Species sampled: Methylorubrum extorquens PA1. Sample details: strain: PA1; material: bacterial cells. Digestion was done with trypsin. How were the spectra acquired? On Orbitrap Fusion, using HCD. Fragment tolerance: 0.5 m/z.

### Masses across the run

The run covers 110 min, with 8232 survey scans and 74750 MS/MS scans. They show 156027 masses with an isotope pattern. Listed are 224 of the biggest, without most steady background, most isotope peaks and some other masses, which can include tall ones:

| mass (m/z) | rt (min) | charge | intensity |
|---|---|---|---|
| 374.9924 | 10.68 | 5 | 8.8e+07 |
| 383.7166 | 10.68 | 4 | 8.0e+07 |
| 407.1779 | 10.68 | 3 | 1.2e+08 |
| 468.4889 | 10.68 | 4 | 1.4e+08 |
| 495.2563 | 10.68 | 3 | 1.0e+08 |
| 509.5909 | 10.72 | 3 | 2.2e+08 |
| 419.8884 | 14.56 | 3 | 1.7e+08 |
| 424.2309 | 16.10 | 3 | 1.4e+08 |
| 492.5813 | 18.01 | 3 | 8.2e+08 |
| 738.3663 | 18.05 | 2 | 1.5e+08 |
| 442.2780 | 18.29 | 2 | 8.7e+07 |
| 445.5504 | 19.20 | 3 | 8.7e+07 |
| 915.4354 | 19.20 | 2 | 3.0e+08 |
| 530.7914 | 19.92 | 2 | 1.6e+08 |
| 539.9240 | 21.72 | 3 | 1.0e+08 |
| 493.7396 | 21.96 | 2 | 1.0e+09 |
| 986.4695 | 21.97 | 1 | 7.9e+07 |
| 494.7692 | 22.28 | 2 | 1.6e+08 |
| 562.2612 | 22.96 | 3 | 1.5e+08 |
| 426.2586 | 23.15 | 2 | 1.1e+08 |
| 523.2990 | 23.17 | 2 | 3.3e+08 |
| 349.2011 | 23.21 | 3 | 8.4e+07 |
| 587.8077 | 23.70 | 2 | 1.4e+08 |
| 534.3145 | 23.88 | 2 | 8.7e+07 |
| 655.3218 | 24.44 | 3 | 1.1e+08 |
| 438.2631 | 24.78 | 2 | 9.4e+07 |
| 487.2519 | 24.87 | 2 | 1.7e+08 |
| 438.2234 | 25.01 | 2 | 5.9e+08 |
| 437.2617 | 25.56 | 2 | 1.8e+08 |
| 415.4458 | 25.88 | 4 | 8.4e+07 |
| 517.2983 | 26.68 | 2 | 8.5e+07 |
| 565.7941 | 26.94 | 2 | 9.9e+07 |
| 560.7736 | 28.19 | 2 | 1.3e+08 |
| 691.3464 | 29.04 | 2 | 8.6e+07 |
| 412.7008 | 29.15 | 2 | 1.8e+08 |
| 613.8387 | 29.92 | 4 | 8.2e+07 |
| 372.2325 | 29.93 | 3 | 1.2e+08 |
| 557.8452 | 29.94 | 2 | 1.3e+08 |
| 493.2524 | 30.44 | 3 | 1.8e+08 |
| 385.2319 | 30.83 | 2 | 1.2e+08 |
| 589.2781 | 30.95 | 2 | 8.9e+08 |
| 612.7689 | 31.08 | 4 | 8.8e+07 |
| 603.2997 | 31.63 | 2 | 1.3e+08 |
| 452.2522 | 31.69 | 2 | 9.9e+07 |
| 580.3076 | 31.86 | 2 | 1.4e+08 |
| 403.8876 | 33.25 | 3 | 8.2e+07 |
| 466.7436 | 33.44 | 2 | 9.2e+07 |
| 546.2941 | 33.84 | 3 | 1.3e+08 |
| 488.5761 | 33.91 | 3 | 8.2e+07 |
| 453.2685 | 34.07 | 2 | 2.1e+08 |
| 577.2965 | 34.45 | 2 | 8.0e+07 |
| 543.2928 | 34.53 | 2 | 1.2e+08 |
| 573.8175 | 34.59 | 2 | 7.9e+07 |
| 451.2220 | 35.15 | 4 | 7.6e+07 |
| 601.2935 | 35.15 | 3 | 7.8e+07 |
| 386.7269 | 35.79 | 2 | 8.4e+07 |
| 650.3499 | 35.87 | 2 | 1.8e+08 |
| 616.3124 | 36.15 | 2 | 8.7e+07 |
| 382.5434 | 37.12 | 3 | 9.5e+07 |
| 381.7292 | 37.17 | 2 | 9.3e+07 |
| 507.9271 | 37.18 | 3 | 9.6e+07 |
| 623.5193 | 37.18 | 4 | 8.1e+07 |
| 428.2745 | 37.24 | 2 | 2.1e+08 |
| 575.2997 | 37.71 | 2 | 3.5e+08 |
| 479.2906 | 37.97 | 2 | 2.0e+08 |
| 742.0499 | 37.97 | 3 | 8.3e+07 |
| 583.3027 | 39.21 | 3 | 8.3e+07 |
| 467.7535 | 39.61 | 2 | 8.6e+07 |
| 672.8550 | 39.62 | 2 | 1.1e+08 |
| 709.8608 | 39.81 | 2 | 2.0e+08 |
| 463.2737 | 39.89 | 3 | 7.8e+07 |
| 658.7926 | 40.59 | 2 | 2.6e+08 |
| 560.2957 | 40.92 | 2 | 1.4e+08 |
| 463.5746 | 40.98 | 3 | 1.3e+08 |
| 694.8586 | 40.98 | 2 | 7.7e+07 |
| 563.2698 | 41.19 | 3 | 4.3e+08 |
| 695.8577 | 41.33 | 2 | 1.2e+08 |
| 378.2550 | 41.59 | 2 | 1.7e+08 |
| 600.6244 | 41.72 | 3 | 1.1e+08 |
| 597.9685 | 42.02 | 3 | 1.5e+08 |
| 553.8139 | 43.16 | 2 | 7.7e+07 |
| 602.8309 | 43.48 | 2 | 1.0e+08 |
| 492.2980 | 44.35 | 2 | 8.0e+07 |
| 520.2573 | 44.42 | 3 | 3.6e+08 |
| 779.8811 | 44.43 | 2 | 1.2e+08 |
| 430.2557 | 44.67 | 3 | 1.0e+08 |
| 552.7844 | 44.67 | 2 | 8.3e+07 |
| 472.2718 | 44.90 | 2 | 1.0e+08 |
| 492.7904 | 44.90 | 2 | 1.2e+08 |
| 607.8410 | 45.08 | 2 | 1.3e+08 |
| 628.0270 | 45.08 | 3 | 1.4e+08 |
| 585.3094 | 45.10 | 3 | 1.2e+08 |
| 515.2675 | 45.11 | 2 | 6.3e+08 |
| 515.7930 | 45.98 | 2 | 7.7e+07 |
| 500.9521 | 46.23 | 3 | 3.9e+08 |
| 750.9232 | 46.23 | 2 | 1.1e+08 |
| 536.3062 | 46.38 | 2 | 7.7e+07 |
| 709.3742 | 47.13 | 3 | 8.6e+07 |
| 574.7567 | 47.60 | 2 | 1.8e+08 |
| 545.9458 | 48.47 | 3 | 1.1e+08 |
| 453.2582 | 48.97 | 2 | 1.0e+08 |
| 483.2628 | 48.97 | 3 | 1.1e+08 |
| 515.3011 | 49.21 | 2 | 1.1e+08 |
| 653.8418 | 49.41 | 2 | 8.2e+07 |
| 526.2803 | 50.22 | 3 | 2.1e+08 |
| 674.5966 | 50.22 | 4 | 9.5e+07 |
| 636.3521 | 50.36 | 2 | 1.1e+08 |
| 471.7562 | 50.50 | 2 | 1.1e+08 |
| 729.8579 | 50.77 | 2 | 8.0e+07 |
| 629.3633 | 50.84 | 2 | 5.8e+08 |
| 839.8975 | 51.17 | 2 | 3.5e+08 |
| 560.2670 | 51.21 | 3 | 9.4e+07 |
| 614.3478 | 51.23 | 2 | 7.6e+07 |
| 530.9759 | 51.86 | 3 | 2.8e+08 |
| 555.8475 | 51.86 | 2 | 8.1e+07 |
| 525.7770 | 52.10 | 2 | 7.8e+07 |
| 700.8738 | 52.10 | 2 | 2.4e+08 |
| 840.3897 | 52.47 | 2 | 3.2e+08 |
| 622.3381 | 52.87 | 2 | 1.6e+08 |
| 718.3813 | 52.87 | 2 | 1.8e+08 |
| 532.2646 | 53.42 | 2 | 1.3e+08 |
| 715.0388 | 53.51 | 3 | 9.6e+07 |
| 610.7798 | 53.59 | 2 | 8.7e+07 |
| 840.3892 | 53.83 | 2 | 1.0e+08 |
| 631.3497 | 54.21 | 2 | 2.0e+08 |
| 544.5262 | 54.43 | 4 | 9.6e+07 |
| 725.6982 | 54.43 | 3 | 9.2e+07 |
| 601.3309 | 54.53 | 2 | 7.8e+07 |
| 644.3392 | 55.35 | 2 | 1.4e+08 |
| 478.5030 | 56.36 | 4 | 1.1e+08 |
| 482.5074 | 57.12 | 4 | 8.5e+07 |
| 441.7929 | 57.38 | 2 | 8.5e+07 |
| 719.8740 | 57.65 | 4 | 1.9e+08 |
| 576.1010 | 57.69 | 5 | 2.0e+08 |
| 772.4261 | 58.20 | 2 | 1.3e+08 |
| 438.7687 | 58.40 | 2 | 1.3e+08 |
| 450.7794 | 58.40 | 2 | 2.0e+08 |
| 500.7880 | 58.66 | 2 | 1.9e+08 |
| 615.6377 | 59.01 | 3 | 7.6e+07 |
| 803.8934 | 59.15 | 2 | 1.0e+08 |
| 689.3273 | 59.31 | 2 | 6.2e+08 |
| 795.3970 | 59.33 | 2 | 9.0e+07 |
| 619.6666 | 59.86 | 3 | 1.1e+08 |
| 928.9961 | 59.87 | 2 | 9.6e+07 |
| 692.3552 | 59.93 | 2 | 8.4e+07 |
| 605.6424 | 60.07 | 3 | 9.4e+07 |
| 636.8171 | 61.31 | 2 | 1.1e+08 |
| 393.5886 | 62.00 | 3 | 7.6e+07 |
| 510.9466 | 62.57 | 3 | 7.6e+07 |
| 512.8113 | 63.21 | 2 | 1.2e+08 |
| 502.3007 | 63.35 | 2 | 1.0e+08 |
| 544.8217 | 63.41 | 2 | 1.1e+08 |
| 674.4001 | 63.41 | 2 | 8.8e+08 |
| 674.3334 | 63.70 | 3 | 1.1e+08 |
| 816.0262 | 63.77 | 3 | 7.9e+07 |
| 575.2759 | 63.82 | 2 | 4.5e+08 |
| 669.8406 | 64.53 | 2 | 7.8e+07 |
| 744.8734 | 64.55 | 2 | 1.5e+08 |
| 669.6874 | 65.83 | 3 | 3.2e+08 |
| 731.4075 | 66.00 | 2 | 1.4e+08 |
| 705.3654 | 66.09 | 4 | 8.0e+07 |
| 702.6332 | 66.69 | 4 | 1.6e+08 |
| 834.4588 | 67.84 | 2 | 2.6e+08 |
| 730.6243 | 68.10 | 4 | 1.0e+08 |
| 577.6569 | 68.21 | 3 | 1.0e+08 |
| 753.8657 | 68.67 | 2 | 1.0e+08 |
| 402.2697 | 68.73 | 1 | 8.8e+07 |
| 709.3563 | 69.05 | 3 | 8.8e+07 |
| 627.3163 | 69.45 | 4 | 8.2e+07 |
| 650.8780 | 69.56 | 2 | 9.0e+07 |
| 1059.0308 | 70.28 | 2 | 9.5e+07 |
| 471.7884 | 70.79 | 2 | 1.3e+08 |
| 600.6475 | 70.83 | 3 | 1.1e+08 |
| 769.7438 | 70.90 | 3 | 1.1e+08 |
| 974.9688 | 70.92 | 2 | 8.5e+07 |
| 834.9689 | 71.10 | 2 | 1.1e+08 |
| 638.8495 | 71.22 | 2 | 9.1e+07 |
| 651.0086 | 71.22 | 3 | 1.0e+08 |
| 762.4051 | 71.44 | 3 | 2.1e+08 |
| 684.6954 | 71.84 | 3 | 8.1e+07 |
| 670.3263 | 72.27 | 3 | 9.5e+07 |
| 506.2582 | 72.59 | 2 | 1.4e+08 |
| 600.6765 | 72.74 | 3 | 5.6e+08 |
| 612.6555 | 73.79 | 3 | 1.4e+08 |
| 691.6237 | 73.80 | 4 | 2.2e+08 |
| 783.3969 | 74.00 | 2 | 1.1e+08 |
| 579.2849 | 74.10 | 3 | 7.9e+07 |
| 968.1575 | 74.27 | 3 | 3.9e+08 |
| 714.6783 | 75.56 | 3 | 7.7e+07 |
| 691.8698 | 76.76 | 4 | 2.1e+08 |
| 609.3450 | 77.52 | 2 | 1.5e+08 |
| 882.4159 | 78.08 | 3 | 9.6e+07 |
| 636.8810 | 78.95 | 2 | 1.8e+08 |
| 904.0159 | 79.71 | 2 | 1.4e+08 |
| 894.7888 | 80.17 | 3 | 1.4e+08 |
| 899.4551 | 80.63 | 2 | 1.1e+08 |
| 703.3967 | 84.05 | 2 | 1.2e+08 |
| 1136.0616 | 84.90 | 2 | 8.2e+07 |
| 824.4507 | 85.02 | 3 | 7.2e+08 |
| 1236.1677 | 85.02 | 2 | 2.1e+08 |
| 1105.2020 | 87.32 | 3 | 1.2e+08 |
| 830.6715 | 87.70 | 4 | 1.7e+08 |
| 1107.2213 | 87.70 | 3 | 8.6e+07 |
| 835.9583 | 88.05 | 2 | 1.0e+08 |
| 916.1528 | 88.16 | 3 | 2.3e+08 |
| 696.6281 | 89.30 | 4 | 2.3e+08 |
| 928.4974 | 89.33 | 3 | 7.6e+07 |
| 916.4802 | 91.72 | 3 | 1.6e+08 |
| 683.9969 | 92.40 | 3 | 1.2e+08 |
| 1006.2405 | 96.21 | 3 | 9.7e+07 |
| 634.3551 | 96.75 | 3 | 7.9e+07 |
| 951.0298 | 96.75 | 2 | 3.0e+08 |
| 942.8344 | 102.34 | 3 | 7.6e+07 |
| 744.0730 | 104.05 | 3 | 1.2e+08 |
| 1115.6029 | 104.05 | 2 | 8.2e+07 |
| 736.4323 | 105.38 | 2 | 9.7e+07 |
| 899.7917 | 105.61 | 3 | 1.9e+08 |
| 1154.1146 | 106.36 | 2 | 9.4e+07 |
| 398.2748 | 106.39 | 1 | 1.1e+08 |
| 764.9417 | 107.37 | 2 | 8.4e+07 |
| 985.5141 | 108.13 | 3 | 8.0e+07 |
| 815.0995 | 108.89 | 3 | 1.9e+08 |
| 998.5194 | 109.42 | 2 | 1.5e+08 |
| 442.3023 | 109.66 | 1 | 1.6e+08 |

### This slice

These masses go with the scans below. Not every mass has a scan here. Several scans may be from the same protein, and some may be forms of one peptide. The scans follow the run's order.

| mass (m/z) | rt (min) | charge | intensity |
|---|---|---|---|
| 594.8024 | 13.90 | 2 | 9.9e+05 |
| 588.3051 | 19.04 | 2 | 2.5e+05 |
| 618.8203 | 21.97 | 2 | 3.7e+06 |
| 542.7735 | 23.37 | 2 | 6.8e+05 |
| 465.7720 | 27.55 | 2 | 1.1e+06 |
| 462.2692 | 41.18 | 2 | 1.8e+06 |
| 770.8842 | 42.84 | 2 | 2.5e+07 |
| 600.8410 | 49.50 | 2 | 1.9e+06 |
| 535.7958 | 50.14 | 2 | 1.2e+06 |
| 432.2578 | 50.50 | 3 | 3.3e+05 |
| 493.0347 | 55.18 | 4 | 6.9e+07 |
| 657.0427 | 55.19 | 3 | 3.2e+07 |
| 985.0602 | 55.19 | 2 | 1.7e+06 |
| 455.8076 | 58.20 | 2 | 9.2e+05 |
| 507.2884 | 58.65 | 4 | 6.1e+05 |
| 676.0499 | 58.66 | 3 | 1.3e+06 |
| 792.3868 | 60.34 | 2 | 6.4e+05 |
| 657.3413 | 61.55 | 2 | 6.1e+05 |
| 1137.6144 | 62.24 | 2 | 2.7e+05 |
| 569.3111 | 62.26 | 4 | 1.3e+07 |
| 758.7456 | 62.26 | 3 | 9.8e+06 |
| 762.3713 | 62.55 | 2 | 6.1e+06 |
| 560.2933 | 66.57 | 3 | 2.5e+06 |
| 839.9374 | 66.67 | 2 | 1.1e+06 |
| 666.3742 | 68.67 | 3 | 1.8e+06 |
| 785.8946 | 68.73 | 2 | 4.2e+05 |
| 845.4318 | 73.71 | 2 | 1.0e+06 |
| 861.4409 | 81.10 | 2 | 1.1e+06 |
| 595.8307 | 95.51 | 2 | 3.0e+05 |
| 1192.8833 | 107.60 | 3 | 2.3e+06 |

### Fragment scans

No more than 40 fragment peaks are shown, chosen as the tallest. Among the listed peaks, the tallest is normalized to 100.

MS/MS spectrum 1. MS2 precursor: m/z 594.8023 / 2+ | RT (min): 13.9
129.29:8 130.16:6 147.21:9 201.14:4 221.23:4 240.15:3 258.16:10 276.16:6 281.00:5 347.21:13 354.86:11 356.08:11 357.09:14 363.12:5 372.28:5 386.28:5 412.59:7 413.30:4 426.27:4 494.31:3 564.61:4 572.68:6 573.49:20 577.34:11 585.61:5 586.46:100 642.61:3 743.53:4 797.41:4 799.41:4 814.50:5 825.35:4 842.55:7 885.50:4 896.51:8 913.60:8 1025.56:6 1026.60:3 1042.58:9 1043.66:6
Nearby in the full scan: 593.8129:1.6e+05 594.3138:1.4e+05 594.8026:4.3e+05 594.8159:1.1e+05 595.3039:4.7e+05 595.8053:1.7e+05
Interpreted peaks: 347.21 y3, 258.16 y2-H2O, 147.21 y1, 1042.58 b9, 896.51 b8-NH3, 129.29 y1-H2O, 913.60 b8, 842.55 b7, 276.16 y2, 1025.56 b9-NH3, 1043.66 b9 M+1, 814.50 a7, 825.35 b7-NH3, 426.27 b3-NH3, 885.50 a8, 743.53 b6, 1026.60 b9-NH3 M+1
Candidate sequences:
  [Carbamyl]-RNEAQTVAEK (confidence 0.65)
  another sequence or form (confidence 0.35)

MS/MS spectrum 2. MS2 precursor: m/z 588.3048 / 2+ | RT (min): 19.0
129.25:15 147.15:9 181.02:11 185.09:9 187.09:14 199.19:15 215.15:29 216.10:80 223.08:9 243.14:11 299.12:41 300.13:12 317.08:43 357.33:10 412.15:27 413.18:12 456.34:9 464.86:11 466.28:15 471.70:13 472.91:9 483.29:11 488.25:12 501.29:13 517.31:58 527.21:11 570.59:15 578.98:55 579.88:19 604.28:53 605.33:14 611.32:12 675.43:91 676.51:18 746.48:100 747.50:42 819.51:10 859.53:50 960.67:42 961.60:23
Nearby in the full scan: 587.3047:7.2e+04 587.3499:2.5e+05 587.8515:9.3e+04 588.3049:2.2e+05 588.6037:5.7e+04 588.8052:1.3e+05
Interpreted peaks: 746.48 y8, 675.43 y7, 216.10 b2, 517.31 y5, 578.98 precursor-H2O++, 604.28 y6, 859.53 y9, 317.08 b3, 960.67 y10, 747.50 y8 M+1, 299.12 b3-H2O, 412.15 b4-H2O, 961.60 y10 M+1, 676.51 y7 M+1, 199.19 b2-NH3, 605.33 y6 M+1, 501.29 b5, 483.29 b5-H2O
Candidate sequences:
  SQTLAASPASSR (confidence 0.99)

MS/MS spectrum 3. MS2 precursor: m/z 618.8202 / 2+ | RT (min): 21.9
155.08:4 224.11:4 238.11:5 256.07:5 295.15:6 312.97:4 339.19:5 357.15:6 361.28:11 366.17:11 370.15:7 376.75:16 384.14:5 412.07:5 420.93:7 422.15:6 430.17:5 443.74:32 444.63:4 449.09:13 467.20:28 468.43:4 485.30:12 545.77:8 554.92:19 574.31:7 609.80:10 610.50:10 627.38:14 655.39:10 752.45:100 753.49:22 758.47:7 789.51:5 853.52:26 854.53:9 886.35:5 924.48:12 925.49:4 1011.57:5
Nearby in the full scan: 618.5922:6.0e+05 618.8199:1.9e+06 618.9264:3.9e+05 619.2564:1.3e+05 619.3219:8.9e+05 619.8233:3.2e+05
Interpreted peaks: 752.45 y7, 467.20 b6-H2O, 853.52 y8, 753.49 y7 M+1, 554.92 y11++, 376.75 y7++, 924.48 y9, 485.30 b6, 366.17 b5-H2O, 609.80 precursor-H2O++, 655.39 y6, 854.53 y8 M+1, 545.77 y11-H2O++, 574.31 y12-H2O++, 295.15 b4-H2O, 384.14 b5, 1011.57 y10, 430.17 y4, 789.51 b9-H2O, 925.49 y9 M+1
Candidate sequences:
  AGPSATPPQGTRP (confidence 0.99)

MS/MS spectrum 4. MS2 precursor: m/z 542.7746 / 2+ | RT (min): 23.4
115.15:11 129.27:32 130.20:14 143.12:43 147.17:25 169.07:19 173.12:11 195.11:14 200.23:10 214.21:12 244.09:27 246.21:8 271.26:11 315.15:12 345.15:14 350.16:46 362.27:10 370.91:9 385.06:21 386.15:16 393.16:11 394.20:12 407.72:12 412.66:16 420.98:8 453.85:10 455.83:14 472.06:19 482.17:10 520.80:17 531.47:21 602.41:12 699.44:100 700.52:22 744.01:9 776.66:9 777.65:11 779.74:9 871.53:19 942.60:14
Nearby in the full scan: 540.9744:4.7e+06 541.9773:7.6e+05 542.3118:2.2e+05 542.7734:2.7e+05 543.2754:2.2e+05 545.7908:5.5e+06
Interpreted peaks: 699.44 y7, 350.16 y7++, 143.12 b2, 700.52 y7 M+1, 531.47 y5, 472.06 y10++, 871.53 y9, 942.60 y10, 214.21 b3, 602.41 y6, 407.72 y8++, 271.26 b4, 115.15 a2, 246.21 y2
Candidate sequences:
  AAAGDPAADVAR (confidence 0.99)

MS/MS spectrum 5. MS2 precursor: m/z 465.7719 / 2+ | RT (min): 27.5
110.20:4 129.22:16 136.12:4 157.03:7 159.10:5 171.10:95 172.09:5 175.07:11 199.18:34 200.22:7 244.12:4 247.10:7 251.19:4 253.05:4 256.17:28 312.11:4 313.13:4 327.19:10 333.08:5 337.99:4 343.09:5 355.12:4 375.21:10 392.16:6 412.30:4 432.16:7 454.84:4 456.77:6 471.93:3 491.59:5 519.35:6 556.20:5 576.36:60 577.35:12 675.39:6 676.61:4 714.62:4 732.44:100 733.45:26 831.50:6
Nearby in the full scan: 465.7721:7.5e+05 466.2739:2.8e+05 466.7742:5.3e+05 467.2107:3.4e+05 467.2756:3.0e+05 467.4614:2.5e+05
Interpreted peaks: 732.44 y8, 171.10 a2, 576.36 y6, 199.18 b2, 256.17 b3, 733.45 y8 M+1, 577.35 y6 M+1, 175.07 y1, 327.19 a4, 432.16 y4, 157.03 y1-H2O, 675.39 y7, 456.77 precursor-H2O++, 831.50 y9, 519.35 y5, 333.08 y3, 355.12 b4, 412.30 b5
Candidate sequences:
  VVGVGSVGTR (confidence 0.99)

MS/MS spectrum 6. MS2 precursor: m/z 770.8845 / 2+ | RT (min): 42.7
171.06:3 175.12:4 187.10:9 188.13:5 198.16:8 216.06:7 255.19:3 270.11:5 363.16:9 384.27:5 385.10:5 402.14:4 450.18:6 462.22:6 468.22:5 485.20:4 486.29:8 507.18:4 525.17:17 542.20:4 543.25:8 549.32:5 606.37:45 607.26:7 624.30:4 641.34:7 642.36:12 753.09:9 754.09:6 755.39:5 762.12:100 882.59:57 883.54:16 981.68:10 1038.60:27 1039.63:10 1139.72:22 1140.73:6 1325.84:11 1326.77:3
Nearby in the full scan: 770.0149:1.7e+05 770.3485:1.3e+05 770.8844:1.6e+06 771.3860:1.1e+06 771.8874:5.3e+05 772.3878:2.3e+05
Interpreted peaks: 762.12 precursor-H2O++, 882.59 y8, 606.37 y6, 1038.60 y10, 1139.72 y11, 883.54 y8 M+1, 642.36 b7-NH3, 1325.84 y13, 981.68 y9, 1039.63 y10 M+1, 363.16 y3, 198.16 b2-H2O, 486.29 b5-NH3, 543.25 b6-NH3, 641.34 b7-H2O, 607.26 y6 M+1, 216.06 b2, 1140.73 y11 M+1, 462.22 y4, 384.27 b4-H2O, 549.32 y5, 755.39 b8-NH3, 542.20 b6-H2O, 175.12 y1, 402.14 b4, 485.20 b5-H2O, 255.19 b3-H2O, 1326.77 y13 M+1
Candidate sequences:
  QSGETGVLYGSVSTR (confidence 0.99)

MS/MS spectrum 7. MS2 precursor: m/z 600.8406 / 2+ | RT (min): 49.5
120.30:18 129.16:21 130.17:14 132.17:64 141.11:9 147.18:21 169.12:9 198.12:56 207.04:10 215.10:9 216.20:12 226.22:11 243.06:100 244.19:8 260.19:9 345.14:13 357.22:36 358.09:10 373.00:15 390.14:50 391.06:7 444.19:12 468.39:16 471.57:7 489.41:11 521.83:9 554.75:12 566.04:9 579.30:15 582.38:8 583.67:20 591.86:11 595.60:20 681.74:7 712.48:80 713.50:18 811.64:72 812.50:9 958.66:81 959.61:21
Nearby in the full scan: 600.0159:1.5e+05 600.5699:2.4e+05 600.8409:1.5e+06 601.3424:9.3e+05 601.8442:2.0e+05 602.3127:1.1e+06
Interpreted peaks: 243.06 b2, 958.66 y8, 712.48 y6, 811.64 y7, 390.14 b3, 357.22 y3, 959.61 y8 M+1, 129.16 y1-H2O, 147.18 y1, 713.50 y6 M+1, 120.30 Imm-F, 468.39 y4-NH3, 226.22 b2-NH3, 489.41 b4, 591.86 precursor-H2O++, 358.09 y3 M+1, 260.19 y2, 215.10 a2, 812.50 y7 M+1, 582.38 y5-NH3, 391.06 b3 M+1
Candidate sequences:
  [Carbamidomethyl]-GQFVLNQPIK (confidence 0.65)
  another sequence or form (confidence 0.35)

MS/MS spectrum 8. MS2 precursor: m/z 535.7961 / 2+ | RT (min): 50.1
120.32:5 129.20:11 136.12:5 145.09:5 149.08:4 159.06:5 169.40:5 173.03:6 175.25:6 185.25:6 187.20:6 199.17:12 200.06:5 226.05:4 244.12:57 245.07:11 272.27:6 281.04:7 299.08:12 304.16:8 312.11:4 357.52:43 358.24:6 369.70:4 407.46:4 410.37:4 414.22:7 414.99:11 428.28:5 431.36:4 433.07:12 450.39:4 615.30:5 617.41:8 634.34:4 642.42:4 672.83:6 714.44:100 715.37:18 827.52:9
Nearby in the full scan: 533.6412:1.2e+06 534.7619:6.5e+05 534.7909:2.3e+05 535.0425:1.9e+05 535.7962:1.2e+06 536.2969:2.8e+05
Interpreted peaks: 714.44 y6, 244.12 b3, 357.52 b4 or y6++, 715.37 y6 M+1, 433.07 y3, 827.52 y7, 304.16 y2, 617.41 y5, 175.25 y1, 145.09 b2, 226.05 b3-H2O
Candidate sequences:
  SGVLPALEER (confidence 0.99)

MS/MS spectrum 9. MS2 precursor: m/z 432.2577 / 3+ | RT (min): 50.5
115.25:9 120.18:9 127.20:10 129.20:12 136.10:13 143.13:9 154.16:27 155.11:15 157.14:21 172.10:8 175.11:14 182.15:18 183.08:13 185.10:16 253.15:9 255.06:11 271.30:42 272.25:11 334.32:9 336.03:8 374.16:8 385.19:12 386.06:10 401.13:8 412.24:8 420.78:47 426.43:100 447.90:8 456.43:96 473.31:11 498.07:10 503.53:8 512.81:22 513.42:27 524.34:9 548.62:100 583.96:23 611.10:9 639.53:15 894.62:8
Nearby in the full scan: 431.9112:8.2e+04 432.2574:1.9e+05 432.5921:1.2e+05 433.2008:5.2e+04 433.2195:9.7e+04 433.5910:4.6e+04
Interpreted peaks: 426.43 precursor-H2O+++, 548.62 y10++, 456.43 y8++, 420.78 y7++, 271.30 b3, 583.96 y11++, 157.14 y1-H2O, 182.15 b2-H2O, 639.53 b7, 175.11 y1, 385.19 y3 or y6++, 253.15 b3-H2O, 524.34 y4-NH3, 172.10 a2, 503.53 b10-H2O++, 894.62 y8-NH3
Candidate sequences:
  QAALAALDRLPR (confidence 0.99)

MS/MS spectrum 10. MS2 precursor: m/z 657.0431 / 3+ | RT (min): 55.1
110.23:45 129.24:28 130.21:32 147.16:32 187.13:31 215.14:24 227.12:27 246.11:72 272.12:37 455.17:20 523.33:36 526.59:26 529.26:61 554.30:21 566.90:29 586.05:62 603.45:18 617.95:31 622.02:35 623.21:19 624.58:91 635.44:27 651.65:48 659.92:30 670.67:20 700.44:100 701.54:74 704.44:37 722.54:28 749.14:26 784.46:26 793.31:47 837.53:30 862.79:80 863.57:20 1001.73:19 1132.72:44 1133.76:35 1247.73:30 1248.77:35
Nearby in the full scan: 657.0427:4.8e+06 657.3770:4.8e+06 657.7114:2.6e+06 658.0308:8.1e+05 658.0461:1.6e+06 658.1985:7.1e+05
Interpreted peaks: 700.44 y6, 624.58 y11++, 862.79 b16++, 246.11 y2, 586.05 y16+++, 529.26 y14+++, 793.31 y14++, 110.23 Imm-H, 1132.72 b11, 272.12 b3, 704.44 b7-H2O, 1133.76 b11 M+1, 147.16 y1, 187.13 a2, 1247.73 y11, 837.53 y7, 722.54 b7, 129.24 y1-H2O, 635.44 b12++, 526.59 y9++, 215.14 b2, 603.45 y5
Candidate sequences:
  TLGLHTVPVTLHPEVEVK (confidence 0.99)

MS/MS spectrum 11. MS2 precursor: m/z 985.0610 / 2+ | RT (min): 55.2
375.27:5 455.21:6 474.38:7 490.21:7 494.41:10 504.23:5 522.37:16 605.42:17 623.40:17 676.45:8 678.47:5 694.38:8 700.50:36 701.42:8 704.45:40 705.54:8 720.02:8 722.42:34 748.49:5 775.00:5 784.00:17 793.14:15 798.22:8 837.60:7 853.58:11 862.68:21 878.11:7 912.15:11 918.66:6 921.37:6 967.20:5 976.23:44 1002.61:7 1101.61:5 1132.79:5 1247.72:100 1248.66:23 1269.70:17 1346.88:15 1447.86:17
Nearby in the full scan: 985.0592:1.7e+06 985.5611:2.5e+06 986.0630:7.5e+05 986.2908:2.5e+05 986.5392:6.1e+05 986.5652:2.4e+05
The same neutral mass as scan 10, in a different charge state and at about the same time. Recurring here: that scan's b7, b11, b16++, y6, y7, y11 and y14++.
Interpreted peaks: 1247.72 y11, 976.23 precursor-H2O++, 704.45 b7-H2O, 700.50 y6, 722.42 b7, 1248.66 y11 M+1, 862.68 b16++, 784.00 y14-H2O++, 605.42 b6-H2O, 623.40 b6, 1447.86 y13, 1269.70 b12, 522.37 b5, 793.14 y14++, 1346.88 y12, 912.15 b17++, 853.58 b16-H2O++, 494.41 a5, 701.42 y6 M+1, 694.38 a7, 705.54 b7-H2O M+1, 878.11 y16++, 474.38 y4, 1002.61 b10-NH3, 837.60 y7, 918.66 b9, 504.23 b5-H2O, 748.49 b14++, 375.27 y3, 1132.79 b11
Candidate sequences:
  TLGLHTVPVTLHPEVEVK (confidence 0.99)

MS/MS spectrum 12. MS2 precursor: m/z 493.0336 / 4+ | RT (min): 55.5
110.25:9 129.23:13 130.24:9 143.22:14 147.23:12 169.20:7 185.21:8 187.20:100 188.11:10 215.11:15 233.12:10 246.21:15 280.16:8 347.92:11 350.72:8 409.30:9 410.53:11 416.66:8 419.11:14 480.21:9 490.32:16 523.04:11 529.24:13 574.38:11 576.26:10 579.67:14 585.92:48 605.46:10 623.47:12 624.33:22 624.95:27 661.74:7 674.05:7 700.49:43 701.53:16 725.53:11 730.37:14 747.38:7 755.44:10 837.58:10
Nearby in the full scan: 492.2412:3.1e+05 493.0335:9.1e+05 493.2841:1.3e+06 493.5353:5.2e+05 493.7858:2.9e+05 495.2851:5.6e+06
Same neutral mass as scan 11, at another charge and at about the same time. Recurring here: scan 11's b6, y6 and y7.
Interpreted peaks: 187.20 a2, 585.92 y16+++, 700.49 y6, 624.33 y11++, 701.53 y6 M+1, 246.21 y2, 215.11 b2, 129.23 y1-H2O, 529.24 y14+++, 147.23 y1, 623.47 b6, 410.53 b8++, 576.26 y10++, 605.46 b6-H2O, 837.58 y7, 110.25 Imm-H, 416.66 y11+++, 350.72 y6++, 674.05 y12++
Candidate sequences:
  TLGLHTVPVTLHPEVEVK (confidence 0.99)

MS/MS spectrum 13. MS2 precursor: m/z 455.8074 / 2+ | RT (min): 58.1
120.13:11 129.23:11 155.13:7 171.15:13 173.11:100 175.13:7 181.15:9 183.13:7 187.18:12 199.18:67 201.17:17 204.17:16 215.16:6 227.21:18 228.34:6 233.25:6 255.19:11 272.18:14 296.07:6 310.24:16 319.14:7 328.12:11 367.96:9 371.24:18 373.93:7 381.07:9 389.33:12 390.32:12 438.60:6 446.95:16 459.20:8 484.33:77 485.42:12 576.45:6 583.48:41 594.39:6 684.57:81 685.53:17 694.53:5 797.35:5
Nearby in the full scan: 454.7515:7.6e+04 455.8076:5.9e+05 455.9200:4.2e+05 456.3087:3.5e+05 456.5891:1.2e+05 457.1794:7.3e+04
Interpreted peaks: 684.57 y6, 484.33 y4, 199.18 a2, 583.48 y5, 371.24 y3, 227.21 b2, 685.53 y6 M+1, 310.24 b3-H2O, 446.95 precursor-H2O++, 272.18 y2, 390.32 y7-H2O++, 485.42 y4 M+1, 255.19 y2-NH3, 328.12 b3, 175.13 y1
Candidate sequences:
  LLTVIVPR (confidence 0.99)

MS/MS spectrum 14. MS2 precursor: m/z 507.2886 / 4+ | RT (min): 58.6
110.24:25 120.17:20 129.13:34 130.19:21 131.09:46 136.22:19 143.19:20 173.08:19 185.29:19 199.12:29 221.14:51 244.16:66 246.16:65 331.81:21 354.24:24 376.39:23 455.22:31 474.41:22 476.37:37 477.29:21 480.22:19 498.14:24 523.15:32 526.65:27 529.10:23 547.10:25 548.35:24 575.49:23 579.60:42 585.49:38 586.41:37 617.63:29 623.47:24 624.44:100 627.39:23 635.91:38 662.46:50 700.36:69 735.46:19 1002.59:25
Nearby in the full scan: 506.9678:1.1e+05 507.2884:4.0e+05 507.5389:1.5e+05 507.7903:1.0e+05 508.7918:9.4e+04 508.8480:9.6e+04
Compared with scan 10, this peptide measures about 57.02 Da heavier. Shared peaks include that scan's y2, y6, y9++, y11++ and y14+++.
Interpreted peaks: 624.44 y11++, 700.36 y6, 244.16 a2, 246.16 y2, 131.09 a1, 129.13 y1-H2O, 526.65 y9++, 110.24 Imm-H, 623.47 y17+++, 529.10 y14+++, 627.39 b17+++, 474.41 y4
Candidate sequences:
  [Carbamidomethyl]-TLGLHTVPVTLHPEVEVK (confidence 0.85)
  another sequence or form (confidence 0.15)

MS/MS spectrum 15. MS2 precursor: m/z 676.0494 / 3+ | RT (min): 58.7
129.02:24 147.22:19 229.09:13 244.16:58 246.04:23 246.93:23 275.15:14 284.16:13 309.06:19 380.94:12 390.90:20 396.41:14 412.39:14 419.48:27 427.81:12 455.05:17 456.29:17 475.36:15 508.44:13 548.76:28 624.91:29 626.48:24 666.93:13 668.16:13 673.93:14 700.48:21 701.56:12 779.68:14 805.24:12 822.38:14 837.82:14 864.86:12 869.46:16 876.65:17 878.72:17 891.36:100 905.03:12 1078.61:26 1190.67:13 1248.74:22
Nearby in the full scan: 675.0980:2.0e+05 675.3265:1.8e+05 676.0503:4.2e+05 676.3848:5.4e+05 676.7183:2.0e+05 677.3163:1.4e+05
Interpreted peaks: 891.36 b16++, 244.16 a2, 419.48 y7++, 700.48 y6, 147.22 y1, 876.65 b8, 673.93 y12++, 779.68 b7, 701.56 y6 M+1
Candidate sequences:
  [Carbamidomethyl]-TLGLHTVPVTLHPEVEVK (confidence 0.35)
  another sequence or form (confidence 0.65)

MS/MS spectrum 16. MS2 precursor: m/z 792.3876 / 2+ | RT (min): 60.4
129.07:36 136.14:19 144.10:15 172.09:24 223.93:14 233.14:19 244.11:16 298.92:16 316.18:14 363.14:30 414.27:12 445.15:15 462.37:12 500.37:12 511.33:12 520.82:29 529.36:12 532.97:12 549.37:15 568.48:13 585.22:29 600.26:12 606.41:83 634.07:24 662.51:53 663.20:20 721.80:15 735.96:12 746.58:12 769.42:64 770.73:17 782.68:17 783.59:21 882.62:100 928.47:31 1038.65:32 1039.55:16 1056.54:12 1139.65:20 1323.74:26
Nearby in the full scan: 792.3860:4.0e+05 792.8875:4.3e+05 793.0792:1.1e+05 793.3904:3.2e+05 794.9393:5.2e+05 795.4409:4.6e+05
Against scan 6, the neutral mass is about 43.01 Da heavier. Recurring here: that scan's y3, y4, y5, y6, y8, y10 and y11. Moved by the same mass: scan 6's b4 to 445.15.
Interpreted peaks: 882.62 y8, 606.41 y6, 769.42 y7, 1038.65 y10, 363.14 y3, 585.22 b6-H2O, 172.09 b1, 783.59 precursor-H2O++, 1139.65 y11, 136.14 Imm-Y, 1039.55 y10 M+1, 549.37 y5, 144.10 a1, 445.15 b4, 316.18 b3, 529.36 b5-NH3, 462.37 y4
Candidate sequences:
  [Carbamyl]-QSGETGVLYGSVSTR (confidence 0.90)

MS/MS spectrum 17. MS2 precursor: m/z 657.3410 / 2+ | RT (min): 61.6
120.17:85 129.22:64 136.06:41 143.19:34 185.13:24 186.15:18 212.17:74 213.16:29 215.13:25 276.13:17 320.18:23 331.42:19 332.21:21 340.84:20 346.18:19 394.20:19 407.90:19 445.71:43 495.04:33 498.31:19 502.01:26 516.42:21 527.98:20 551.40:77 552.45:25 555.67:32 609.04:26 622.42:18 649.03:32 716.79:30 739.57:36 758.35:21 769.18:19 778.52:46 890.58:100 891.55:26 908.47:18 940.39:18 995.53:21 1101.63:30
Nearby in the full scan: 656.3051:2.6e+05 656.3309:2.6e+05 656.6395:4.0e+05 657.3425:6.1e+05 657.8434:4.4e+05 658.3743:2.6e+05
Interpreted peaks: 890.58 y8, 120.17 Imm-F, 551.40 y10++, 129.22 y1-H2O, 778.52 b8, 445.71 y8++, 1101.63 y10, 609.04 y11++, 891.55 y8 M+1, 185.13 a2, 622.42 b6, 276.13 y2-H2O
Candidate sequences:
  PDPNPTVGELFK (confidence 0.90)

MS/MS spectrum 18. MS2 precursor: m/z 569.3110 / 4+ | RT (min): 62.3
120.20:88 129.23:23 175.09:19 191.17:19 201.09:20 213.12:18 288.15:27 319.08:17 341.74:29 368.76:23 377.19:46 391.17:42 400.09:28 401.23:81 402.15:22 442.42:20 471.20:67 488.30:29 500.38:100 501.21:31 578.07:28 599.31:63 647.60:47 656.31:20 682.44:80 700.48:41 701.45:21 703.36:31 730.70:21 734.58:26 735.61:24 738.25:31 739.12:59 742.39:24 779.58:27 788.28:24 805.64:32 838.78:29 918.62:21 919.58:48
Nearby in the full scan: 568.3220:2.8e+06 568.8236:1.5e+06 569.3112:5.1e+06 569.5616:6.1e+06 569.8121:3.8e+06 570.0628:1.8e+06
Interpreted peaks: 500.38 y4, 120.20 Imm-F, 401.23 y3, 682.44 b6-H2O, 471.20 b4, 599.31 b5, 919.58 y8, 647.60 y5, 700.48 b6, 805.64 b15-H2O++, 703.36 y12++, 738.25 y13++, 501.21 y4 M+1, 838.78 y15++, 400.09 b3 or b7++, 288.15 y2, 734.58 y6, 788.28 y14++, 129.23 a1, 402.15 y3 M+1, 701.45 b6 M+1, 201.09 y3++ or b3++, 175.09 y1
Candidate sequences:
  RNEAQTVAEKLDGQSFVLIR (confidence 0.99)

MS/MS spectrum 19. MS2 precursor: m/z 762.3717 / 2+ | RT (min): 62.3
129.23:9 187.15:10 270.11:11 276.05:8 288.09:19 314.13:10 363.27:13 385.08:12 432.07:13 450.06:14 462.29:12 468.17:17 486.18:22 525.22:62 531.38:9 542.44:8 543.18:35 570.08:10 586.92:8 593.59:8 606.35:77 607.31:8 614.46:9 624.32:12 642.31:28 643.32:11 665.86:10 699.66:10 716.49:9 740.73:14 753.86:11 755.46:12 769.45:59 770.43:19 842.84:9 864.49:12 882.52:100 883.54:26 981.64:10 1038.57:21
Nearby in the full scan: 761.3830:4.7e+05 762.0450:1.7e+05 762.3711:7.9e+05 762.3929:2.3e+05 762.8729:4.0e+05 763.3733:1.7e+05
Against scan 6, this peptide measures about 17.03 Da lighter. The peaks in common include that scan's y3, y4, y6, y8, y9 and y10. Shifted by that mass: scan 6's b4 to 385.08.
Interpreted peaks: 882.52 y8, 606.35 y6, 525.22 b6-H2O, 769.45 y7, 543.18 b6, 642.31 b7, 883.54 y8 M+1, 486.18 b5, 1038.57 y10, 770.43 y7 M+1, 468.17 b5-H2O, 363.27 y3, 462.29 y4, 864.49 y8-H2O, 755.46 b8, 385.08 b4, 624.32 b7-H2O, 643.32 b7 M+1, 981.64 y9, 531.38 y5-H2O, 607.31 y6 M+1, 276.05 y2
Candidate sequences:
  [Gln->pyro-Glu]-QSGETGVLYGSVSTR (confidence 0.99)

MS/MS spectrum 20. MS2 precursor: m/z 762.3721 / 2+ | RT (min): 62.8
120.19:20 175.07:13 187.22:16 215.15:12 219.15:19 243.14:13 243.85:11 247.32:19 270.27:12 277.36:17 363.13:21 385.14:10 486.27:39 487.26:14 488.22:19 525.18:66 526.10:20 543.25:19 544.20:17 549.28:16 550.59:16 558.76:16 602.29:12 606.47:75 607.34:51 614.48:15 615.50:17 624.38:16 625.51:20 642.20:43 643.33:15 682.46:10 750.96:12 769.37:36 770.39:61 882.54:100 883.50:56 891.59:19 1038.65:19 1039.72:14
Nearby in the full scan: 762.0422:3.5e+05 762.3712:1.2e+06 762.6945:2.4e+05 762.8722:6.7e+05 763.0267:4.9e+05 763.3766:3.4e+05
The same precursor as scan 19 and at about the same time. Shared peaks include scan 19's b5, b6, b7, y3, y6, y7, y8 and y10.
Interpreted peaks: 882.54 y8, 606.47 y6, 525.18 b6-H2O, 883.50 y8 M+1, 642.20 b7, 486.27 b5, 769.37 y7, 363.13 y3, 1038.65 y10, 543.25 b6, 624.38 b7-H2O, 549.28 y5, 643.33 b7 M+1, 1039.72 y10 M+1, 487.26 b5 M+1, 175.07 y1, 385.14 b4
Candidate sequences:
  [Gln->pyro-Glu]-QSGETGVLYGSVSTR (confidence 0.99)

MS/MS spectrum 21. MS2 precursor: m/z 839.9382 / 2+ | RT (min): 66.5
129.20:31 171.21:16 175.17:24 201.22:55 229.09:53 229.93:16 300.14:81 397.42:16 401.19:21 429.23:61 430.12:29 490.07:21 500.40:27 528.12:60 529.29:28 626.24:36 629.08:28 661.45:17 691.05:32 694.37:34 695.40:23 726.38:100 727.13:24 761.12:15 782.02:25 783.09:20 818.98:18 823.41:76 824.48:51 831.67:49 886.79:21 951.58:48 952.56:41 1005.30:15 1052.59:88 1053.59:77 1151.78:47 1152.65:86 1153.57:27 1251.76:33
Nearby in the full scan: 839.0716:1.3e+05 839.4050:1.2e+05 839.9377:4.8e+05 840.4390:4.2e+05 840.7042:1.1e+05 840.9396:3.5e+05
Interpreted peaks: 726.38 y13++, 1052.59 y9, 300.14 b3, 823.41 y7, 429.23 b4, 201.22 a2, 229.09 b2, 824.48 y7 M+1, 951.58 y8, 1151.78 y10, 626.24 y11++, 694.37 y6, 500.40 a5, 175.17 y1, 401.19 a4
Candidate sequences:
  DLAEVVTKEGFSVER (confidence 0.99)

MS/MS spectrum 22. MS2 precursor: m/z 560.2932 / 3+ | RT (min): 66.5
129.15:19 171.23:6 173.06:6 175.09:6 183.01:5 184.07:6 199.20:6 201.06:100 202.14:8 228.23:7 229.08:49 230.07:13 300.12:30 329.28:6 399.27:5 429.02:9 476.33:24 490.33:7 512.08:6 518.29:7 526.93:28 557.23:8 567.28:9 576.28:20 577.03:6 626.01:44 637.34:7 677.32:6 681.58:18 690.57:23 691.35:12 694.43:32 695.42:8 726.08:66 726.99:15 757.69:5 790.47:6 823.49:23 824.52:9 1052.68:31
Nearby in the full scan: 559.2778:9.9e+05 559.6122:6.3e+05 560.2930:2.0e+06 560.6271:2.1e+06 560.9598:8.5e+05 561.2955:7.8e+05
Same neutral mass as scan 21, in a different charge state and at about the same time. The peaks in common include scan 21's b2, b3, y1, y6, y7, y9, y11++ and y13++.
Interpreted peaks: 201.06 a2, 726.08 y13++, 229.08 b2, 626.01 y11++, 694.43 y6, 1052.68 y9, 300.12 b3, 526.93 y9++, 476.33 y8++, 823.49 y7, 690.57 y12++, 576.28 y10++, 681.58 y12-H2O++, 429.02 b8++, 567.28 y10-H2O++, 824.52 y7 M+1, 695.42 y6 M+1, 637.34 y5, 490.33 y4, 175.09 y1, 677.32 y6-NH3
Candidate sequences:
  DLAEVVTKEGFSVER (confidence 0.99)

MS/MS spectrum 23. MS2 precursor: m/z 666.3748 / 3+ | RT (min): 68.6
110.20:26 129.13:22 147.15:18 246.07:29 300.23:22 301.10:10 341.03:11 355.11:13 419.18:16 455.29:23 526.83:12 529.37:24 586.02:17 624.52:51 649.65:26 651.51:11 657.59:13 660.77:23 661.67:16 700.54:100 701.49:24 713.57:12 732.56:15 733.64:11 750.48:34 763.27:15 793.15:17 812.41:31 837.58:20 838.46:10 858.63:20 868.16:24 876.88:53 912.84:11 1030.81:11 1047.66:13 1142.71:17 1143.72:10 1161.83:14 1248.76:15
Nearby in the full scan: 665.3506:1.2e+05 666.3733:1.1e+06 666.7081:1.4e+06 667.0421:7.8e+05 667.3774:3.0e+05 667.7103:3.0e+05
Relative to scan 10, the neutral mass is about 28.00 Da heavier. The peaks in common include scan 10's y1, y6, y7, y11++, y14++, y14+++ and y16+++. Moved by the same mass, divided by the ion's charge: that scan's b3 to 300.23, b7 to 750.48, b12++ to 649.65, b16++ to 876.88.
Interpreted peaks: 700.54 y6, 876.88 b16++, 624.52 y11++, 750.48 b7, 812.41 b15++, 649.65 b12++, 110.20 Imm-H, 701.49 y6 M+1, 529.37 y14+++, 660.77 precursor-H2O+++, 300.23 b3, 129.13 y1-H2O, 837.58 y7, 147.15 y1, 586.02 y16+++, 793.15 y14++, 1142.71 b11-H2O, 732.56 b7-H2O, 1047.66 b10, 651.51 b6, 1143.72 b11-H2O M+1, 838.46 y7 M+1
Candidate sequences:
  [Formyl]-TLGLHTVPVTLHPEVEVK (confidence 0.85)
  another sequence or form (confidence 0.15)

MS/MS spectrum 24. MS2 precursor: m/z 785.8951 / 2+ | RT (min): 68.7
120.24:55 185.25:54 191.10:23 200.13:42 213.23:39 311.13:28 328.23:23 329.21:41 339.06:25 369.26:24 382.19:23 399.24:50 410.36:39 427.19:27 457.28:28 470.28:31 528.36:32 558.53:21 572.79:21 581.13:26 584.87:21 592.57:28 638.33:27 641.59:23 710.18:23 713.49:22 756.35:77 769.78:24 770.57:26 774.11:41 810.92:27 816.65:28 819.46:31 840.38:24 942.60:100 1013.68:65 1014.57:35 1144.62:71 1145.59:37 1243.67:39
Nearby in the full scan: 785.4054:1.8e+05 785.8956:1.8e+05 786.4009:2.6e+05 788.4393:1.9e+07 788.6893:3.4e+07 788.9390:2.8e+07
Interpreted peaks: 942.60 y8, 756.35 y7, 1144.62 y10, 1013.68 y9, 399.24 a5, 200.13 b3, 329.21 y3, 1243.67 y11, 1145.59 y10 M+1, 1014.57 y9 M+1, 528.36 y5, 457.28 y4, 311.13 b4-NH3, 427.19 b5, 641.59 y6, 328.23 b4, 572.79 y10++
Candidate sequences:
  GAAQVMAWDLAQGPR (confidence 0.99)

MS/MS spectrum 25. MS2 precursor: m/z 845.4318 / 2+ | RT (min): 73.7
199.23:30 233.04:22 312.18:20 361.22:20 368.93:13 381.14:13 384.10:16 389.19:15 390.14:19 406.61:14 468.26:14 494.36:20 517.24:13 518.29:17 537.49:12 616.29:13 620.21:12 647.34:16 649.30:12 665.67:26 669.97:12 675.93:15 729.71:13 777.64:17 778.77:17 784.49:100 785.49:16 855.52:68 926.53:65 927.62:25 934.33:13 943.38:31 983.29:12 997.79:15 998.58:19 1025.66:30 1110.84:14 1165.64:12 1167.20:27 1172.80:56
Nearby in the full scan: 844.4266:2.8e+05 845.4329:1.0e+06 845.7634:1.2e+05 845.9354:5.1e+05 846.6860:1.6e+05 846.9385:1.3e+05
Interpreted peaks: 784.49 y7, 855.52 y8, 926.53 y9, 1172.80 y11, 1025.66 y10, 927.62 y9 M+1, 361.22 a4, 518.29 b5, 647.34 b6-H2O, 785.49 y7 M+1, 389.19 b4, 616.29 y5, 517.24 y4
Candidate sequences:
  AGPYEFVAAPAVDLNR (confidence 0.99)

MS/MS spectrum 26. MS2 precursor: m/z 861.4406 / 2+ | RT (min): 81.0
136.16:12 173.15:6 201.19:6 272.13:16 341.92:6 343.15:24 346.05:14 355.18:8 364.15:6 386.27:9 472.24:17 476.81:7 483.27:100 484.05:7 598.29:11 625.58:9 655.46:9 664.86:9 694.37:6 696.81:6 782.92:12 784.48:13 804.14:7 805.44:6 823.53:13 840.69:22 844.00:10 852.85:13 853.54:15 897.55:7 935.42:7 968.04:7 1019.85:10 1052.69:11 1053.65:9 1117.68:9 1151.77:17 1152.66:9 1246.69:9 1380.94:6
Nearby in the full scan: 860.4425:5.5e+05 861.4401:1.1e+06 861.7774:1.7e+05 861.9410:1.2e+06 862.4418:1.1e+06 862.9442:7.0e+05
Against scan 21, the neutral mass is about 43.00 Da heavier. Recurring here: scan 21's y6, y7, y9 and y10. Shifted by that mass: that scan's b2 to 272.13, b3 to 343.15, b4 to 472.24.
Interpreted peaks: 343.15 b3, 1151.77 y10, 472.24 b4, 272.13 b2, 852.85 precursor-H2O++, 823.53 y7, 1052.69 y9, 386.27 y3-NH3, 1152.66 y10 M+1, 1053.65 y9 M+1, 805.44 y7-H2O, 694.37 y6
Candidate sequences:
  [Carbamyl]-DLAEVVTKEGFSVER (confidence 0.80)
  another sequence or form (confidence 0.20)

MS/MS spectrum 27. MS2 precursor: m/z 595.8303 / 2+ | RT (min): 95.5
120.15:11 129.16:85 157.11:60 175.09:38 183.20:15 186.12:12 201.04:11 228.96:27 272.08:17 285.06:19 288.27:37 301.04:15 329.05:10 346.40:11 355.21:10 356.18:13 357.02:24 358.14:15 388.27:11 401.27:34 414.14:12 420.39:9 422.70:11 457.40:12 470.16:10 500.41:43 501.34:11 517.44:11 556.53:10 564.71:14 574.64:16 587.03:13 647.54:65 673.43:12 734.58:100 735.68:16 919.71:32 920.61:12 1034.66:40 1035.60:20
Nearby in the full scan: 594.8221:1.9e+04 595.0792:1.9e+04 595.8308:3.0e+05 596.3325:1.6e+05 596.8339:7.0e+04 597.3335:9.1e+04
Relative to scan 18, this peptide measures about 1083.57 Da lighter. The peaks in common include scan 18's y1, y2, y3, y4, y5, y6 and y8.
Interpreted peaks: 734.58 y6, 129.16 a1, 647.54 y5, 157.11 b1, 500.41 y4, 1034.66 y9, 175.09 y1, 288.27 y2, 401.27 y3, 919.71 y8, 1035.60 y9 M+1, 272.08 b2, 735.68 y6 M+1, 301.04 a3, 587.03 precursor-H2O++, 920.61 y8 M+1, 457.40 b4, 673.43 b6-H2O, 120.15 Imm-F, 501.34 y4 M+1, 329.05 b3
Candidate sequences:
  [Carbamyl]-LDGQSFVLIR (confidence 0.90)

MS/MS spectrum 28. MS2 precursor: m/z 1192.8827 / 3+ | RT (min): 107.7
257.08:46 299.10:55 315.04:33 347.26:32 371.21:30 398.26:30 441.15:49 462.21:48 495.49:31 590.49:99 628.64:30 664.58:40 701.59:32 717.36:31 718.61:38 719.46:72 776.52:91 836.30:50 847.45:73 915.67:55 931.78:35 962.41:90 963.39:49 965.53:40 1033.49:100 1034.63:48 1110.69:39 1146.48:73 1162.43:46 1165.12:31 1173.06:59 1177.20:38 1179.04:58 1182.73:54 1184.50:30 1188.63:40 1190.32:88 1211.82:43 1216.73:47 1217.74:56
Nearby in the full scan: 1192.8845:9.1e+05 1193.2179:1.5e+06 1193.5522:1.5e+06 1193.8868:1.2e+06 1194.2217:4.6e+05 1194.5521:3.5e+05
Interpreted peaks: nothing assigned
Candidate sequences: no confident match

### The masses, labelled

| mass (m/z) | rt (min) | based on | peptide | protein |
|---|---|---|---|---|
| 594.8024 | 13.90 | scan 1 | [Carbamyl]-RNEAQTVAEK (uncertain) | rplI, if the peptide is right |
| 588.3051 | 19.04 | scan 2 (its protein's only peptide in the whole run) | SQTLAASPASSR | DoxX family protein (A0A2N9AUA6) (rests on one peptide) |
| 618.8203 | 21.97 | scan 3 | AGPSATPPQGTRP | Uncharacterized protein (A0AAX3WLJ1) |
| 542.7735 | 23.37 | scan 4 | AAAGDPAADVAR | Putative phosphotransferase (A0A2N9AU37) |
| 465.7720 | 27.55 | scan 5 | VVGVGSVGTR | DUF2252 domain-containing protein (A0AAX3WKI8) |
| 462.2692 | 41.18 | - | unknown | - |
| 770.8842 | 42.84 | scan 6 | QSGETGVLYGSVSTR | rplI |
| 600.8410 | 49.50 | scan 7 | [Carbamidomethyl]-GQFVLNQPIK (uncertain) | rplI, if the peptide is right |
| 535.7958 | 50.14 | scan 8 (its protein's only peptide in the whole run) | SGVLPALEER | Halobacterial output domain-containing protein (A0A1S1P427) (rests on one peptide) |
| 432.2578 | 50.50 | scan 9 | QAALAALDRLPR | Putative phosphotransferase (A0A2N9AU37) |
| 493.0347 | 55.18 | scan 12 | TLGLHTVPVTLHPEVEVK | rplI |
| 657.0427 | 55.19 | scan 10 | TLGLHTVPVTLHPEVEVK | rplI |
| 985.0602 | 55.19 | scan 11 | TLGLHTVPVTLHPEVEVK | rplI |
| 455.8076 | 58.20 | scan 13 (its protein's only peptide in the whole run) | LLTVIVPR | 3-deoxy-D-manno-octulosonic acid transferase (A0AAX3W9H7) (rests on one peptide) |
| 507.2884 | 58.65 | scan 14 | [Carbamidomethyl]-TLGLHTVPVTLHPEVEVK | rplI |
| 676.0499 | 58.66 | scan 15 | [Carbamidomethyl]-TLGLHTVPVTLHPEVEVK (only a guess) | rplI, if the peptide is right |
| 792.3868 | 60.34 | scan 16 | [Carbamyl]-QSGETGVLYGSVSTR | rplI |
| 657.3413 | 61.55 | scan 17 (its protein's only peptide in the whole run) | PDPNPTVGELFK | Uncharacterized protein (A0A1S1P939) (rests on one peptide) |
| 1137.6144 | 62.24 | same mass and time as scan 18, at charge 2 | RNEAQTVAEKLDGQSFVLIR | rplI |
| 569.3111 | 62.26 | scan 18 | RNEAQTVAEKLDGQSFVLIR | rplI |
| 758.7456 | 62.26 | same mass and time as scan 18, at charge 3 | RNEAQTVAEKLDGQSFVLIR | rplI |
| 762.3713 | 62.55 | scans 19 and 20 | [Gln->pyro-Glu]-QSGETGVLYGSVSTR | rplI |
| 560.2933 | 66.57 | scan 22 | DLAEVVTKEGFSVER | rplI |
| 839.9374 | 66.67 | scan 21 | DLAEVVTKEGFSVER | rplI |
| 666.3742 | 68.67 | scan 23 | [Formyl]-TLGLHTVPVTLHPEVEVK | rplI |
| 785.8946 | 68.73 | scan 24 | GAAQVMAWDLAQGPR | DUF2252 domain-containing protein (A0AAX3WKI8) |
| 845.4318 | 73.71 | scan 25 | AGPYEFVAAPAVDLNR | Uncharacterized protein (A0AAX3WLJ1) |
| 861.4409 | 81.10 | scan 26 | [Carbamyl]-DLAEVVTKEGFSVER (uncertain) | rplI, if the peptide is right |
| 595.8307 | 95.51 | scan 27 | [Carbamyl]-LDGQSFVLIR | rplI |
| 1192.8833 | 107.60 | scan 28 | unknown | - |

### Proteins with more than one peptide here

- Scans 3 and 25: 2 peptides of Uncharacterized protein (KEC54_12945, A0AAX3WLJ1, Methylorubrum extorquens). These scans cover residues 35-50 and 157-169 of its 169 residues.
- Scans 4 and 9: 2 peptides of Putative phosphotransferase (TK0001_4221, A0A2N9AU37, Methylorubrum extorquens). These scans cover residues 151-162 and 191-202 of its 308 residues.
- Scans 5 and 24: 2 peptides of DUF2252 domain-containing protein (KEC54_06450, A0AAX3WKI8, Methylorubrum extorquens). These scans cover residues 107-121 and 317-326 of its 494 residues.
- Scans 6, 10, 11, 12, 14, 16, 18, 19, 20, 21, 22, 23 and 27: 5 peptides of Large ribosomal subunit protein bL9 (rplI, A9W8G1, Methylorubrum extorquens). These scans cover residues 62-111 and 122-139 of its 190 residues. Scans 1, 7, 15 and 26 may belong here too.